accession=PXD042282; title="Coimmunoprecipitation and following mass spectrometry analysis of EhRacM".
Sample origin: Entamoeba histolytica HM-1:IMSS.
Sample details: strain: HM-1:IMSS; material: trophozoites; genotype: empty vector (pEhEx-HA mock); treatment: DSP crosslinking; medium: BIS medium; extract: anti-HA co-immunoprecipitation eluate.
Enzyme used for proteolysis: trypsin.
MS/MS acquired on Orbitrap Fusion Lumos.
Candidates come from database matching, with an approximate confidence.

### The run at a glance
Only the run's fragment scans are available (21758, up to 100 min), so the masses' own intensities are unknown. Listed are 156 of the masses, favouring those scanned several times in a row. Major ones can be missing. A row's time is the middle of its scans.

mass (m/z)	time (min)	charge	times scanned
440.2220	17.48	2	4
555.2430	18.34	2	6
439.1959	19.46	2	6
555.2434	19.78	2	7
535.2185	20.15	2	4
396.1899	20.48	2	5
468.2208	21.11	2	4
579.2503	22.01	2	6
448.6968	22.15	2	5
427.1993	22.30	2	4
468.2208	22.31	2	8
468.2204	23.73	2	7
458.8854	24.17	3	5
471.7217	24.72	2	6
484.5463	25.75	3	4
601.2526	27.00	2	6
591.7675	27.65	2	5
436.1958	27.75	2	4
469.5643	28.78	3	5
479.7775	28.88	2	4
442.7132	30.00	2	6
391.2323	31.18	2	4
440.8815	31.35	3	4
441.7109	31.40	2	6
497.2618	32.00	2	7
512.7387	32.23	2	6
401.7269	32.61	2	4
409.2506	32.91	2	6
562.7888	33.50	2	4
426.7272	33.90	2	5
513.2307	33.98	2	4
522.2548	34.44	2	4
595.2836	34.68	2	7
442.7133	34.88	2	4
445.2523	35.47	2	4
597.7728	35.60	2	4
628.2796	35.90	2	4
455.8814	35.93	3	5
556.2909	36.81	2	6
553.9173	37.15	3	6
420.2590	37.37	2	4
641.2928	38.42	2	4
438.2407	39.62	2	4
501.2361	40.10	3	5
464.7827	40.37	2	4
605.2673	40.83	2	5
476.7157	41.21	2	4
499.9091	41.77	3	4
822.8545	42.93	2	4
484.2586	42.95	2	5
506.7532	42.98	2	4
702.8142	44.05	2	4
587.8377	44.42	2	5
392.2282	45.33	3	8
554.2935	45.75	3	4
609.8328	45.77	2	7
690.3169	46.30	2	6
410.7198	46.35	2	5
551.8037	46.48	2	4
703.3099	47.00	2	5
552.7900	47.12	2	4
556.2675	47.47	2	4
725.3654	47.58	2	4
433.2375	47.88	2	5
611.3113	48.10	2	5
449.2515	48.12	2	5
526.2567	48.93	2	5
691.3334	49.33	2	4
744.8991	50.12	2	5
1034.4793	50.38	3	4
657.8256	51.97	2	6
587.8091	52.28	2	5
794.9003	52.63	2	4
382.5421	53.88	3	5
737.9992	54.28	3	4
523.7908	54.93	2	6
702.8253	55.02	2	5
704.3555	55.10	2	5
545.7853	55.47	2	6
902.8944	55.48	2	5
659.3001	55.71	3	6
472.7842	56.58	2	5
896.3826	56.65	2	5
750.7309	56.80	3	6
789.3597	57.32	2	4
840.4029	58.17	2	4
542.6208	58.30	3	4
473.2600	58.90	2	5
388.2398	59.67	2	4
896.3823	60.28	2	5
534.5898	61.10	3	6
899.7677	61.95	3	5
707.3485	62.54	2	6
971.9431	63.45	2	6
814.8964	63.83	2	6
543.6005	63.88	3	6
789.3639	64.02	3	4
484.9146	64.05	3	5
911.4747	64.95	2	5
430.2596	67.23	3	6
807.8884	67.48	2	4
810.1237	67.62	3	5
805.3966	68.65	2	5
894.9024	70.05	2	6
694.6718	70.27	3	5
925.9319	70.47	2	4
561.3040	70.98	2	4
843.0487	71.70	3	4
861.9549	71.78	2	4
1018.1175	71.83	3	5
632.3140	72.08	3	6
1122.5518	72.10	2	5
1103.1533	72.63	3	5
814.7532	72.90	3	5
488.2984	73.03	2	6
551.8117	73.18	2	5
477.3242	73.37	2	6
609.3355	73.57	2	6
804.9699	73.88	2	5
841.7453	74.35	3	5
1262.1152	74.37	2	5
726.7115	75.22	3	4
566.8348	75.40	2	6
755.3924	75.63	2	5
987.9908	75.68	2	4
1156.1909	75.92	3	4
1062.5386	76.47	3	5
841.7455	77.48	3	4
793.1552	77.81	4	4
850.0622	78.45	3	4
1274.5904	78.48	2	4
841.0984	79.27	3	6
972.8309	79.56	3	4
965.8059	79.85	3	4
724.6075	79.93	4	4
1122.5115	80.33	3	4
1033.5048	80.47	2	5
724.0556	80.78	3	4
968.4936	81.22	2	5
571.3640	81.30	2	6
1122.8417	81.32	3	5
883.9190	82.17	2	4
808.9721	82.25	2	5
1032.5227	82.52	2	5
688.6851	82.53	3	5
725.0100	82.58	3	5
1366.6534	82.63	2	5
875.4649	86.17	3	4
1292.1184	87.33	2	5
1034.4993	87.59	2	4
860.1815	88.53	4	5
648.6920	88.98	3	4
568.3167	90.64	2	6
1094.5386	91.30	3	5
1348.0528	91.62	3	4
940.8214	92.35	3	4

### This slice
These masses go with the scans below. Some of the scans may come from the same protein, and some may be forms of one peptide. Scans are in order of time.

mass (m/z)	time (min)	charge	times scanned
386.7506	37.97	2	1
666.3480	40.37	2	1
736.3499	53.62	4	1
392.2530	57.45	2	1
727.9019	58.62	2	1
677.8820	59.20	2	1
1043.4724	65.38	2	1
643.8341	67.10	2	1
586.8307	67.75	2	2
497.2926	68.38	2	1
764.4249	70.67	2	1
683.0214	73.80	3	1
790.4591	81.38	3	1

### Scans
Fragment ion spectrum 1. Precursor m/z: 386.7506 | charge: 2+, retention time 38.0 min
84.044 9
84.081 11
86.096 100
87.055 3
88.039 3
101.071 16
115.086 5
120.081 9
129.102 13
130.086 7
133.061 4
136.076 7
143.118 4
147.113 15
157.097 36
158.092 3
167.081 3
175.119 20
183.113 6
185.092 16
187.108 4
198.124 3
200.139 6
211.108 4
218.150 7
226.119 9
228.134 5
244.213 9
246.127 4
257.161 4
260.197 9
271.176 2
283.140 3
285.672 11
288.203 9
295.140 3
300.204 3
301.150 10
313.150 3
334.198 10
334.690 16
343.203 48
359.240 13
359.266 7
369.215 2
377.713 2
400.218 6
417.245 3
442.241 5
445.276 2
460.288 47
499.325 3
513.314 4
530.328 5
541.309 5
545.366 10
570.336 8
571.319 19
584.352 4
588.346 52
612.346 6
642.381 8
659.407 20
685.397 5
Assignments:
- y1+ +K, 147.113
- y2+ +L, 260.197
- y3+ +V, 359.266
- y5+ +SV, 545.366
- y6+ +N, 659.407
- b2+ +IN, 228.134
- y1-H2O+, 129.102
- y1-NH3+, 130.086
- y6-NH3+, 642.381
- b2-NH3+, 211.108
- a2+, 200.139
- int. NSV-H2O, 283.140
- int. NSV, 301.150
- int. NSVV, 400.218
- imm K-NH3, 84.081
- imm L/I, 86.096
- imm N, 87.055
Suggested sequence: INSVVLK (confidence 98%)
Protein: AP-3 complex subunit delta (EHI_164810, C4M1X4)
Further peaks fit a co-eluting peptide: IRDGVAVNIAK/3 at m/z 385.90, with y2+ 218.150, b4+ 442.241, y4+ 445.276, b5+ 541.309, b6+ 612.346

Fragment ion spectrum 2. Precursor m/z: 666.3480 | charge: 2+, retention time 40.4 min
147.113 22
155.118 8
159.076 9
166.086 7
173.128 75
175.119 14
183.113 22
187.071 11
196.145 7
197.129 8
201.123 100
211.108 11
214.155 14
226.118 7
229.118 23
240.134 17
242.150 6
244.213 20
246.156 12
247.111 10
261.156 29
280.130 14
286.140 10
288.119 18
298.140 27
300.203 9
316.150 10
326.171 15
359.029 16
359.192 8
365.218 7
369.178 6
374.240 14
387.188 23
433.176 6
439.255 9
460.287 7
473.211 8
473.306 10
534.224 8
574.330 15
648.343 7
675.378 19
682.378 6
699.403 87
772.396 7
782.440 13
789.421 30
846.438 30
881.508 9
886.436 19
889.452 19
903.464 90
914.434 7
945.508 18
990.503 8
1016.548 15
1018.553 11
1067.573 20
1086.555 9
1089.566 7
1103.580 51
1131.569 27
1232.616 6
Assignments:
- y1+ +K, 147.113
- y2+ +N, 261.156
- y3+ +I, 374.240
- y4+ +V, 473.306
- y6+ +PE, 699.403
- y7+ +M[Oxidation], 846.438
- y8+ +V, 945.508
- y10+ +GE, 1131.569
- y11+ +T, 1232.616
- b2+ +VT, 201.123
- b4+ +GE, 387.188
- y6-NH3+, 682.378
- y7-CH4SO+, 782.440
- y8-CH4SO+, 881.508
- y10-CH4SO+, 1067.573
- b2-H2O+, 183.113
- b3-H2O+, 240.134
- b4-H2O+, 369.178
- a2+, 173.128
- a4+, 359.192
- int. TG, 159.076
- int. GE, 187.071
- int. VM[Oxidation], 247.111
- int. GEV, 286.140
- int. TGE, 288.119
- int. PEV, 326.171
- int. GEVM[Oxidation], 433.176
- int. PEVI, 439.255
Suggested sequence: VTGEVM[Oxidation]PEVINK (confidence 99%)
Protein: AP-3 complex subunit delta (EHI_164810, C4M1X4)
Further peaks fit a co-eluting peptide: EVSINNTNTIAR/2 at m/z 666.35, with y1+ 175.119, b2+ 229.118, y2+ 246.156, b3+ 316.150, y4+ 460.287, y5+ 574.330, y6+ 675.378, y7+ 789.421, y8+ 903.464, y9+ 1016.548, y10+ 1103.580

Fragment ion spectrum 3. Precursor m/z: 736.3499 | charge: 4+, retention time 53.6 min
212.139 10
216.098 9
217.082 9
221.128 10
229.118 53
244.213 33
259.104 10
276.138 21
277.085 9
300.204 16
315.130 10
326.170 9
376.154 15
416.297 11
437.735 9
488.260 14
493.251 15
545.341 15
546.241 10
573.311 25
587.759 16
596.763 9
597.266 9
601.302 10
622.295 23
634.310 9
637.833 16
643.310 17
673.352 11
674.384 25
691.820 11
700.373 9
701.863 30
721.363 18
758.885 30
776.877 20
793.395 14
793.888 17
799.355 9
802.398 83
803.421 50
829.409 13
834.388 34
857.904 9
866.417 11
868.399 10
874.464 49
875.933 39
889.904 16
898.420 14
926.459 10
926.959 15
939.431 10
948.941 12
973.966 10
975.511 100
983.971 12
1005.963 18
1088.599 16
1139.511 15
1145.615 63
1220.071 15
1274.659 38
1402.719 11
Assignments:
- y3+ +LRK, 416.297
- y4+ +E, 545.341
- y5+ +E, 674.384
- y6+ +E, 803.421
- y7+ +A, 874.464
- y7++, 437.735
- y8+ +T, 975.511
- y8++, 488.260
- y9+ +L, 1088.599
- y10+ +G, 1145.615
- y10++, 573.311
- y11+ +E, 1274.659
- y11++, 637.833
- y12++ +A, 673.352
- y13+ +G, 1402.719
- y13++, 701.863
- y14++ +N, 758.885
- y15++ +S, 802.398
- y16++ +F, 875.933
- y17++ +T, 926.459
- y18++ +D, 983.971
- y22++, 1220.071
- b2+ +VE, 229.118
- b3+ +M[Oxidation], 376.154
- b5+ +KP, 601.302
- b6+ +V, 700.373
- b7+ +E, 829.409
- b9++ +M[Oxidation]D, 546.241
- b10++ +T, 596.763
- b14++, 799.355
- y15-H2O++, 793.395
- y15-NH3++, 793.888
- b10-H2O++, 587.759
- int. DT, 217.082
- int. SNG, 259.104
- int. M[Oxidation]K, 276.138
- int. EM[Oxidation], 277.085
- int. GAEG, 315.130
- int. PVE, 326.170
- b10++ M+1, 597.266
- y17++ M+1, 926.959
Suggested sequence: VEM[Oxidation]KPVEM[Oxidation]DTFSNGAEGLTAEEELRK (confidence 99%)
Protein: AP-3 complex subunit delta (EHI_164810, C4M1X4)

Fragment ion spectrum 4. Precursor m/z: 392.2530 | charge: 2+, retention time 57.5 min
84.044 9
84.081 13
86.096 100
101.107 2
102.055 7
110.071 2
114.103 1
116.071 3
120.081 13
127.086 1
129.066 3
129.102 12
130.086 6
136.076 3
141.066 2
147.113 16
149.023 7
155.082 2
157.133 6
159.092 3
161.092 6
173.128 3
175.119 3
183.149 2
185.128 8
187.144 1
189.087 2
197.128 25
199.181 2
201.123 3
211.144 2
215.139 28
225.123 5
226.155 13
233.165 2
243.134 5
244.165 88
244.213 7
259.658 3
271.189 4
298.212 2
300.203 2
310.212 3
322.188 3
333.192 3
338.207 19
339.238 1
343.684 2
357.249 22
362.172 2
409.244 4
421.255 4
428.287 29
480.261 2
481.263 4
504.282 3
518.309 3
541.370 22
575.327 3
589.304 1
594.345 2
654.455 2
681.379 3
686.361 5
Assignments:
- y1+ +K, 147.113
- y2+ +P, 244.165
- y3+ +L, 357.249
- y4+ +A, 428.287
- y5+ +L, 541.370
- y5++, 271.189
- y6+ +L, 654.455
- b2+ +EL, 243.134
- y1-H2O+, 129.102
- y1-NH3+, 130.086
- y2-H2O+, 226.155
- y3-H2O+, 339.238
- b2-H2O+, 225.123
- b3-H2O+, 338.207
- b4-H2O+, 409.244
- a1+, 102.055
- a2+, 215.139
- int. LA-CO, 157.133
- int. LP-CO, 183.149
- int. LA, 185.128
- int. LP, 211.144
- int. LLA, 298.212
- imm E-H2O, 84.044
- imm K-NH3, 84.081
- imm L/I, 86.096
- imm K, 101.107
Suggested sequence: ELLALPK (confidence 99%)
Protein: AP-3 complex subunit delta (EHI_164810, C4M1X4)
Further peaks fit a co-eluting peptide: KVFEVGPVFR/3 at m/z 393.23, with y1+ 175.119, y2+ 322.188, y3+ 421.255, b4+ 504.282, y4+ 518.309, y5+ 575.327

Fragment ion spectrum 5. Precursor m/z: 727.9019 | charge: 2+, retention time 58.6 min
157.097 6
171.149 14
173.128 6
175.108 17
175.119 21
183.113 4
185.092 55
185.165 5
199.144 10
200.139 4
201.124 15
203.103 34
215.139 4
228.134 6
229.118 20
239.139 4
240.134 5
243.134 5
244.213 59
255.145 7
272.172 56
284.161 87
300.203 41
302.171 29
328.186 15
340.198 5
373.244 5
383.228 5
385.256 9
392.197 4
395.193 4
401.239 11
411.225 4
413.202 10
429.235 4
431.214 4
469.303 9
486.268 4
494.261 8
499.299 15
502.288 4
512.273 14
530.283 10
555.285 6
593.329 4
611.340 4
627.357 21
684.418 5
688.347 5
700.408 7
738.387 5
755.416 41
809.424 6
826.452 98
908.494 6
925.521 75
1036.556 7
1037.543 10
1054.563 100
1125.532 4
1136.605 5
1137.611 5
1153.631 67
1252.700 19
Assignments:
- y1+ +R, 175.119
- y2+ +P, 272.172
- y3+ +L, 385.256
- y4+ +N, 499.299
- y5+ +Q, 627.357
- y6+ +Q, 755.416
- y7+ +A, 826.452
- y8+ +V, 925.521
- y9+ +E, 1054.563
- y10+ +V, 1153.631
- y11+ +V, 1252.700
- b2+ +TT, 203.103
- b3+ +V, 302.171
- b4+ +V, 401.239
- b5+ +E, 530.283
- y2-NH3+, 255.145
- y6-NH3+, 738.387
- y7-NH3+, 809.424
- y8-NH3+, 908.494
- y9-H2O+, 1036.556
- y9-NH3+, 1037.543
- y10-NH3+, 1136.605
- b2-H2O+, 185.092
- b3-H2O+, 284.161
- b4-H2O+, 383.228
- b5-H2O+, 512.273
- b6-H2O+, 611.340
- a2+, 175.108
- a4+, 373.244
- a5+, 502.288
- int. VV-CO, 171.149
- int. TV-CO, 173.128
- int. TV-H2O, 183.113
- int. VV, 199.144
- int. NL-CO, 200.139
- int. TV, 201.124
- int. NL, 228.134
- int. VE, 229.118
- int. VVE, 328.186
- int. TVVE, 429.235
- y10-NH3+ M+1, 1137.611
Suggested sequence: TTVVEVAQQNLPR (confidence 99%)
Protein: AP-3 complex subunit delta (EHI_164810, C4M1X4)

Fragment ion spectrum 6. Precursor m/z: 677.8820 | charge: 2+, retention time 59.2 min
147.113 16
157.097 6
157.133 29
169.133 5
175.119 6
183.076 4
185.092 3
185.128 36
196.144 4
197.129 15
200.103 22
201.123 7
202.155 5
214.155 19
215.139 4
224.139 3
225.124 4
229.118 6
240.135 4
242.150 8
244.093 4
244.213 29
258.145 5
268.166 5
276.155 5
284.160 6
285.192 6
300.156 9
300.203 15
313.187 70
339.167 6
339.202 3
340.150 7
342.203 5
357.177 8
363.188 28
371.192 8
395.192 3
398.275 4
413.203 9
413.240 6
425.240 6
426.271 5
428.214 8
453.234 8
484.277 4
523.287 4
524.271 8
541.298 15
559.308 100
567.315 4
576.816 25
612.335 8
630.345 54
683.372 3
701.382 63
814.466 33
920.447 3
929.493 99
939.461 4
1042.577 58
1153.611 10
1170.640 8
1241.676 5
Assignments:
- y1+ +K, 147.113
- y2+ +E, 276.155
- y3+ +S, 363.188
- y5+ +PV, 559.308
- y6+ +A, 630.345
- y7+ +A, 701.382
- y8+ +L, 814.466
- y9+ +D, 929.493
- y10+ +I, 1042.577
- y11+ +Q, 1170.640
- y12+ +A, 1241.676
- b2+ +LA, 185.128
- b3+ +Q, 313.187
- b4+ +I, 426.271
- b5+ +D, 541.298
- y2-H2O+, 258.145
- y6-H2O+, 612.335
- y7-H2O+, 683.372
- y11-NH3+, 1153.611
- y11-H2O++, 576.816
- b5-H2O+, 523.287
- b5-NH3+, 524.271
- a2+, 157.133
- a3+, 285.192
- a4+, 398.275
- int. PV-CO, 169.133
- int. PV, 197.129
- int. AQ, 200.103
- int. ID-CO, 201.123
- int. QI-CO, 214.155
- int. ID, 229.118
- int. AAP, 240.135
- int. QI, 242.150
- int. APV, 268.166
- int. PVS, 284.160
- int. DLA, 300.156
- int. AAPV, 339.202
- int. IDL, 342.203
- int. QID, 357.177
- int. DLAA, 371.192
- int. PVSE, 413.203
- int. IDLA, 413.240
- int. AQID, 428.214
Suggested sequence: LAQIDLAAPVSEK (confidence 99%)
Protein: AP-3 complex subunit delta (EHI_164810, C4M1X4)

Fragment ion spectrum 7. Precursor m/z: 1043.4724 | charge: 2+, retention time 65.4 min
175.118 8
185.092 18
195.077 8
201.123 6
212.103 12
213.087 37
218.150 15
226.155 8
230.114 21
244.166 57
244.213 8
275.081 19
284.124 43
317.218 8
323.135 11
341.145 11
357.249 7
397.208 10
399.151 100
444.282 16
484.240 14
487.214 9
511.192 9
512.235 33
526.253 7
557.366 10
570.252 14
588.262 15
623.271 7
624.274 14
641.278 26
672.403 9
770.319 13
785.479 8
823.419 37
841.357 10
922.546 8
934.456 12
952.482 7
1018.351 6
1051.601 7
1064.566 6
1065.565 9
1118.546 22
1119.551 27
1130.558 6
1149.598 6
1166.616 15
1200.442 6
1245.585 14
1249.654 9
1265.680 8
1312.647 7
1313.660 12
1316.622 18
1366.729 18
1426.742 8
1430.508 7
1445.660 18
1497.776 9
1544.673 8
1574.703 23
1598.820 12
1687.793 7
Assignments:
- y2+ +PK, 244.166
- y3+ +I, 357.249
- y4+ +S, 444.282
- y5+ +I, 557.366
- y7+ +EV, 785.479
- y10+ +DDD, 1130.558
- y11+ +D, 1245.585
- y12+ +A, 1316.622
- y13+ +E, 1445.660
- y14+ +E, 1574.703
- y15+ +I, 1687.793
- b2+ +DP, 213.087
- b3+ +A, 284.124
- b4+ +D, 399.151
- b5+ +I, 512.235
- b6+ +E, 641.278
- b7+ +E, 770.319
- b8+ +A, 841.357
- b13+, 1430.508
- y2-H2O+, 226.155
- b2-H2O+, 195.077
- b6-H2O+, 623.271
- a2+, 185.092
- a5+, 484.240
- int. IS, 201.123
- int. PADI, 397.208
- int. PADIE, 526.253
Suggested sequence: DPADIEEADDDDEVISIPK (confidence 99%)
Protein: AP-3 complex subunit delta (EHI_164810, C4M1X4)

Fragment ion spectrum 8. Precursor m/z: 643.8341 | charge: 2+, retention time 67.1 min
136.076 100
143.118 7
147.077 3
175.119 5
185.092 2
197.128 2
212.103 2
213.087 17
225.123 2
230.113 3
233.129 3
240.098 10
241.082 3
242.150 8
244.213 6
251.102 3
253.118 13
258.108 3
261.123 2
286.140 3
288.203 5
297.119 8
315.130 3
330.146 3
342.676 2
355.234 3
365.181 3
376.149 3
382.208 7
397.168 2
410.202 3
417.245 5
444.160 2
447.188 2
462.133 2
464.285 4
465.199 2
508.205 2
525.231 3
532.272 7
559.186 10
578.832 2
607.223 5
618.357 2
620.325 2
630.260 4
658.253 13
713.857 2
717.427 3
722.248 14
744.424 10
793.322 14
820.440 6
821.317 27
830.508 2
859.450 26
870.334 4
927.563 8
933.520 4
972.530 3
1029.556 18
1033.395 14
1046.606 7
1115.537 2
Assignments:
- y1+ +R, 175.119
- y2+ +L, 288.203
- y3+ +E, 417.245
- y4+ +D, 532.272
- y6+ +VI, 744.424
- y7+ +D, 859.450
- y8+ +I, 972.530
- y9+ +G, 1029.556
- b2+ +EQ, 258.108
- b3+ +G, 315.130
- b2-H2O+, 240.098
- b2-NH3+, 241.082
- b3-H2O+, 297.119
- b4-H2O+, 410.202
- b5-H2O+, 525.231
- a2+, 230.113
- int. GID, 286.140
Suggested sequence: EQGIDVIDELR (confidence 99%)
Protein: AP-3 complex subunit delta (EHI_164810, C4M1X4)
Further peaks fit a co-eluting peptide: IQLISITTVGDK/2 at m/z 644.38, with b2+ 242.150, b3+ 355.234, y6+ 620.325, y8+ 820.440, y9+ 933.520, y10+ 1046.606

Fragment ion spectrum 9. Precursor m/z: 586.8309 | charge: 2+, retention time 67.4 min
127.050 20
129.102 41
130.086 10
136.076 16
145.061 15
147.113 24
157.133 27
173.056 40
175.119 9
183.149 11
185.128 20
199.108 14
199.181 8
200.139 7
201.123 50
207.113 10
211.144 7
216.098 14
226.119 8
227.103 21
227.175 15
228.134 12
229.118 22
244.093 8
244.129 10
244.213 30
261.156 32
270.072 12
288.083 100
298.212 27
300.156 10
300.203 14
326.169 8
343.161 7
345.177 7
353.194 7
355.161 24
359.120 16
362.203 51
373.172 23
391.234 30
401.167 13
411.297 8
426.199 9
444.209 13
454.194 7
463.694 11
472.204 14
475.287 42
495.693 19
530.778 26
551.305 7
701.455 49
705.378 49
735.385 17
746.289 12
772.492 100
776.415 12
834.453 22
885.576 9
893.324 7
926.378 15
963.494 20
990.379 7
Assignments:
- y1+ +K, 147.113
- y2+ +N, 261.156
- y3+ +T, 362.203
- y4+ +L, 475.287
- y6+ +IL, 701.455
- y7+ +A, 772.492
- y8+ +I, 885.576
- b2+ +GD, 173.056
- b3+ +D, 288.083
- b4+ +I, 401.167
- b5+ +A, 472.204
- y1-H2O+, 129.102
- y1-NH3+, 130.086
- y2-NH3+, 244.129
- y3-NH3+, 345.177
- b3-H2O+, 270.072
- b5-H2O+, 454.194
- a2+, 145.061
- a4+, 373.172
- a5+, 444.209
- int. IA-CO, 157.133
- int. IA, 185.128
- int. IL-CO, 199.181
- int. DI-CO, 201.123
- int. TN, 216.098
- int. IL, 227.175
- int. DI, 229.118
- int. IAI, 298.212
- int. DIA, 300.156
- int. IAIL, 411.297
Suggested sequence: GDDIAILLTNK (confidence 99%)
Protein: AP-3 complex subunit delta (EHI_164810, C4M1X4)

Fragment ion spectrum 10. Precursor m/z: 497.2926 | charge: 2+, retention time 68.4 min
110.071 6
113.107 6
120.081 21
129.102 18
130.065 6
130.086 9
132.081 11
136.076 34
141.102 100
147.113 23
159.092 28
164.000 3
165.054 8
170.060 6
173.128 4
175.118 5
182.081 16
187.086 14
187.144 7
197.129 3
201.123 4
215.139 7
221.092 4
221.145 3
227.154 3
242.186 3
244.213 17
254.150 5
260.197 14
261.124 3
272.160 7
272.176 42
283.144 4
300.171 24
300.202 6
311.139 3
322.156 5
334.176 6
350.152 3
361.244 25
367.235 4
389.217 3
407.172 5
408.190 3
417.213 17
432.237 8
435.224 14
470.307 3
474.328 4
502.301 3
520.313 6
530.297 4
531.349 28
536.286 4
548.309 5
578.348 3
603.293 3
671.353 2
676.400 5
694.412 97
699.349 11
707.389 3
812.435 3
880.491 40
Assignments:
- y1+ +K, 147.113
- y2+ +L, 260.197
- y3+ +T, 361.244
- y4+ +I, 474.328
- y5+ +G, 531.349
- y6+ +Y, 694.412
- y7+ +W, 880.491
- b2+ +IW, 300.171
- y1-H2O+, 129.102
- y1-NH3+, 130.086
- y2-H2O+, 242.186
- y6-H2O+, 676.400
- y7-NH3++, 432.237
- a2+, 272.176
- int. IT-CO, 187.144
- int. IT-H2O, 197.129
- int. IT, 215.139
- int. YG, 221.092
- int. GIT-H2O, 254.150
- int. GIT, 272.160
- int. WY-CO, 322.156
- int. YGI, 334.176
- int. WY, 350.152
- int. WYG, 407.172
- int. YGIT, 435.224
- imm Y, 136.076
- imm W, 159.092
Suggested sequence: IWYGITLK (confidence 99%)
Protein: AP-3 complex subunit delta (EHI_164810, C4M1X4)

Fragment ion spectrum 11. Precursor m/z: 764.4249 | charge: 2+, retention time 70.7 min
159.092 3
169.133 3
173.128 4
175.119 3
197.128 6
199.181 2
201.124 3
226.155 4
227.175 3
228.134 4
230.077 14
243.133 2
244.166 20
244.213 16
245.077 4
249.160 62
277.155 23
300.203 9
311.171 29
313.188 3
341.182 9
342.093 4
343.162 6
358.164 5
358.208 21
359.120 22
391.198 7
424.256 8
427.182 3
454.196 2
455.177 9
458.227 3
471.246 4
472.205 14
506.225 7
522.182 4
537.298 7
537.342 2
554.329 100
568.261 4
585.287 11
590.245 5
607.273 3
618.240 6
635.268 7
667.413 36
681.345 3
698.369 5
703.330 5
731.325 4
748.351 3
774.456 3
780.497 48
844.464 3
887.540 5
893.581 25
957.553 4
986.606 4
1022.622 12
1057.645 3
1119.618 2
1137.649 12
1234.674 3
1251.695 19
Assignments:
- y2+ +PK, 244.166
- y3+ +N, 358.208
- y5+ +PV, 554.329
- y6+ +L, 667.413
- y7+ +L, 780.497
- y8+ +I, 893.581
- y9+ +E, 1022.622
- y10+ +D, 1137.649
- y11+ +N, 1251.695
- b2+ +YL, 277.155
- b3+ +N, 391.198
- b4+ +D, 506.225
- b5+ +E, 635.268
- b6+ +I, 748.351
- y2-H2O+, 226.155
- y3-NH3+, 341.182
- y5-NH3+, 537.298
- y11-NH3+, 1234.674
- b5-NH3+, 618.240
- b6-NH3+, 731.325
- a2+, 249.160
- a5+, 607.273
- int. PV-CO, 169.133
- int. PV, 197.128
- int. IL-CO, 199.181
- int. IL, 227.175
- int. LN, 228.134
- int. ND, 230.077
- int. EI, 243.133
- int. DE, 245.077
- int. PVN, 311.171
- int. LND, 343.162
- int. NDE, 359.120
- int. LPVN, 424.256
- int. DEIL, 471.246
- int. LNDE, 472.205
Suggested sequence: YLNDEILLPVNPK (confidence 99%)
Protein: AP-3 complex subunit delta (EHI_164810, C4M1X4)

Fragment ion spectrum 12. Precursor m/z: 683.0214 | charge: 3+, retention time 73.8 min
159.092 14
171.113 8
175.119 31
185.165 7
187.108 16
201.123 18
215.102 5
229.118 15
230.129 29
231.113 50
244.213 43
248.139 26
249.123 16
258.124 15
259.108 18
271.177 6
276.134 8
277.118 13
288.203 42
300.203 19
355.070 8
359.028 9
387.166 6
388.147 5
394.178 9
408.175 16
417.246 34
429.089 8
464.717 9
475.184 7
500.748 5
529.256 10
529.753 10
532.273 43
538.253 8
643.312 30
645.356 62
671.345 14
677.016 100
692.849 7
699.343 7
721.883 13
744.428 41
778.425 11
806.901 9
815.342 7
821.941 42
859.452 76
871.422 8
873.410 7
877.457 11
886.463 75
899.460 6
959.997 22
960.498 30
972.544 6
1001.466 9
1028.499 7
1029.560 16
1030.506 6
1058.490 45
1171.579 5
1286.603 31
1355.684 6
Compared with scan 8, this peptide measures about 760.39 Da heavier. Shared peaks include that scan's y1+, y2+, y3+, y4+, y6+, y7+, y8+ and y9+.
Assignments:
- y1+ +R, 175.119
- y2+ +L, 288.203
- y3+ +E, 417.246
- y4+ +D, 532.273
- y5+ +I, 645.356
- y6+ +V, 744.428
- y7+ +D, 859.452
- y8+ +I, 972.544
- y9+ +G, 1029.560
- y12++ +REQ, 721.883
- y13++ +L, 778.425
- y14++ +S, 821.941
- y15++ +E, 886.463
- y16++ +F, 959.997
- b2+ +QF, 276.134
- y2-NH3+, 271.177
- y15-H2O++, 877.457
- b2-H2O+, 258.124
- b2-NH3+, 259.108
- b3-H2O+, 387.166
- b3-NH3+, 388.147
- b4-NH3+, 475.184
- b7-NH3+, 873.410
- b8-NH3+, 1001.466
- b8-H2O++, 500.748
- b9-NH3+, 1058.490
- b9-H2O++, 529.256
- b9-NH3++, 529.753
- b10-NH3+, 1171.579
- b11-NH3+, 1286.603
- b11-H2O++, 643.312
- b12-H2O++, 692.849
- b14-H2O++, 806.901
- b15-H2O++, 871.422
- a2+, 248.139
- parent-H2O+++, 677.016
- int. GI, 171.113
- int. DV-CO, 187.108
- int. SL, 201.123
- int. DV, 215.102
- int. ID, 229.118
- int. FE-CO, 249.123
- int. FE, 277.118
- y16++ M+1, 960.498
Suggested sequence: QFESLREQGIDVIDELR (confidence 99%)
Protein: AP-3 complex subunit delta (EHI_164810, C4M1X4)

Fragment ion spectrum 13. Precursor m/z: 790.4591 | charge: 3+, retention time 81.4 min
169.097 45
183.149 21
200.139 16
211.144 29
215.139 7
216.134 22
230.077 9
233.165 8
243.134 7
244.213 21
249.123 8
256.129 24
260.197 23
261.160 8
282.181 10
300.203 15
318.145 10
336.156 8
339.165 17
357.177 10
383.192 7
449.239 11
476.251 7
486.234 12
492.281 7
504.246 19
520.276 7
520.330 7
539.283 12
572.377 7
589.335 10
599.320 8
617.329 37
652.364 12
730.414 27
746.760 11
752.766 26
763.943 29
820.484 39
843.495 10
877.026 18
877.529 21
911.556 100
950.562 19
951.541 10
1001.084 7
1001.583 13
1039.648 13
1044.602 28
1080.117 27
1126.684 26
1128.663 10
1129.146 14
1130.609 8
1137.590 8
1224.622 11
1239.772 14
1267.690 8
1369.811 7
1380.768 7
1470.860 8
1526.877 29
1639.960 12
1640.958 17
Assignments:
- y2+ +IK, 260.197
- y5+ +AQI, 572.377
- y8+ +PEL, 911.556
- y9+ +K, 1039.648
- y9++, 520.330
- y10+ +S, 1126.684
- y11+ +L, 1239.772
- y14+ +GTE, 1526.877
- y14++, 763.943
- y15+ +I, 1639.960
- y15++, 820.484
- y16++ +I, 877.026
- y17++ +F, 950.562
- y18++ +T, 1001.084
- y19++ +S, 1044.602
- y20++ +A, 1080.117
- y21+++ +P, 752.766
- b2+ +IP, 211.144
- b3+ +A, 282.181
- b6+ +STF, 617.329
- b7+ +I, 730.414
- b8+ +I, 843.495
- b11+ +GTE, 1130.609
- b6-H2O+, 599.320
- a2+, 183.149
- a6+, 589.335
- int. PA, 169.097
- int. EL-CO, 215.139
- int. SK, 216.134
- int. FI-CO, 233.165
- int. EL, 243.134
- int. TF, 249.123
- int. PAS, 256.129
- int. FI, 261.160
- int. STF-H2O, 318.145
- int. STF, 336.156
- int. PAST, 357.177
- int. STFI, 449.239
- int. PASTF, 504.246
- int. PELAQ, 539.283
- int. PELAQI, 652.364
- y16++ M+1, 877.529
- y18++ M+1, 1001.583
- y15+ M+1, 1640.958
Suggested sequence: IPASTFIIGTELSKPELAQIIK (confidence 99%)
Protein: AP-3 complex subunit delta (EHI_164810, C4M1X4)

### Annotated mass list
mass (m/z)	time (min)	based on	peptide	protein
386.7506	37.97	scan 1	INSVVLK	AP-3 complex subunit delta (C4M1X4)
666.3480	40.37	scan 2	VTGEVM[Oxidation]PEVINK	AP-3 complex subunit delta (C4M1X4)
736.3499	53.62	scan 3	VEM[Oxidation]KPVEM[Oxidation]DTFSNGAEGLTAEEELRK	AP-3 complex subunit delta (C4M1X4)
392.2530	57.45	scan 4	ELLALPK	AP-3 complex subunit delta (C4M1X4)
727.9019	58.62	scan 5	TTVVEVAQQNLPR	AP-3 complex subunit delta (C4M1X4)
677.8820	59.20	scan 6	LAQIDLAAPVSEK	AP-3 complex subunit delta (C4M1X4)
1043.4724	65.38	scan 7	DPADIEEADDDDEVISIPK	AP-3 complex subunit delta (C4M1X4)
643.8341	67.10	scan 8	EQGIDVIDELR	AP-3 complex subunit delta (C4M1X4)
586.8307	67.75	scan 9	GDDIAILLTNK	AP-3 complex subunit delta (C4M1X4)
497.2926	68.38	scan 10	IWYGITLK	AP-3 complex subunit delta (C4M1X4)
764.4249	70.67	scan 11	YLNDEILLPVNPK	AP-3 complex subunit delta (C4M1X4)
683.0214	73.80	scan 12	QFESLREQGIDVIDELR	AP-3 complex subunit delta (C4M1X4)
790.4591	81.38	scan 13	IPASTFIIGTELSKPELAQIIK	AP-3 complex subunit delta (C4M1X4)

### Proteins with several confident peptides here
- Scans 1, 2, 3, 4, 5, 6, 7, 8, 9, 10, 11, 12 and 13: 13 peptides of AP-3 complex subunit delta (EHI_164810, C4M1X4). These scans cover residues 535-553, 596-625, 707-732, 754-765, 779-798, 804-816, 899-905, 923-944 and 982-1000 of its 1030 residues.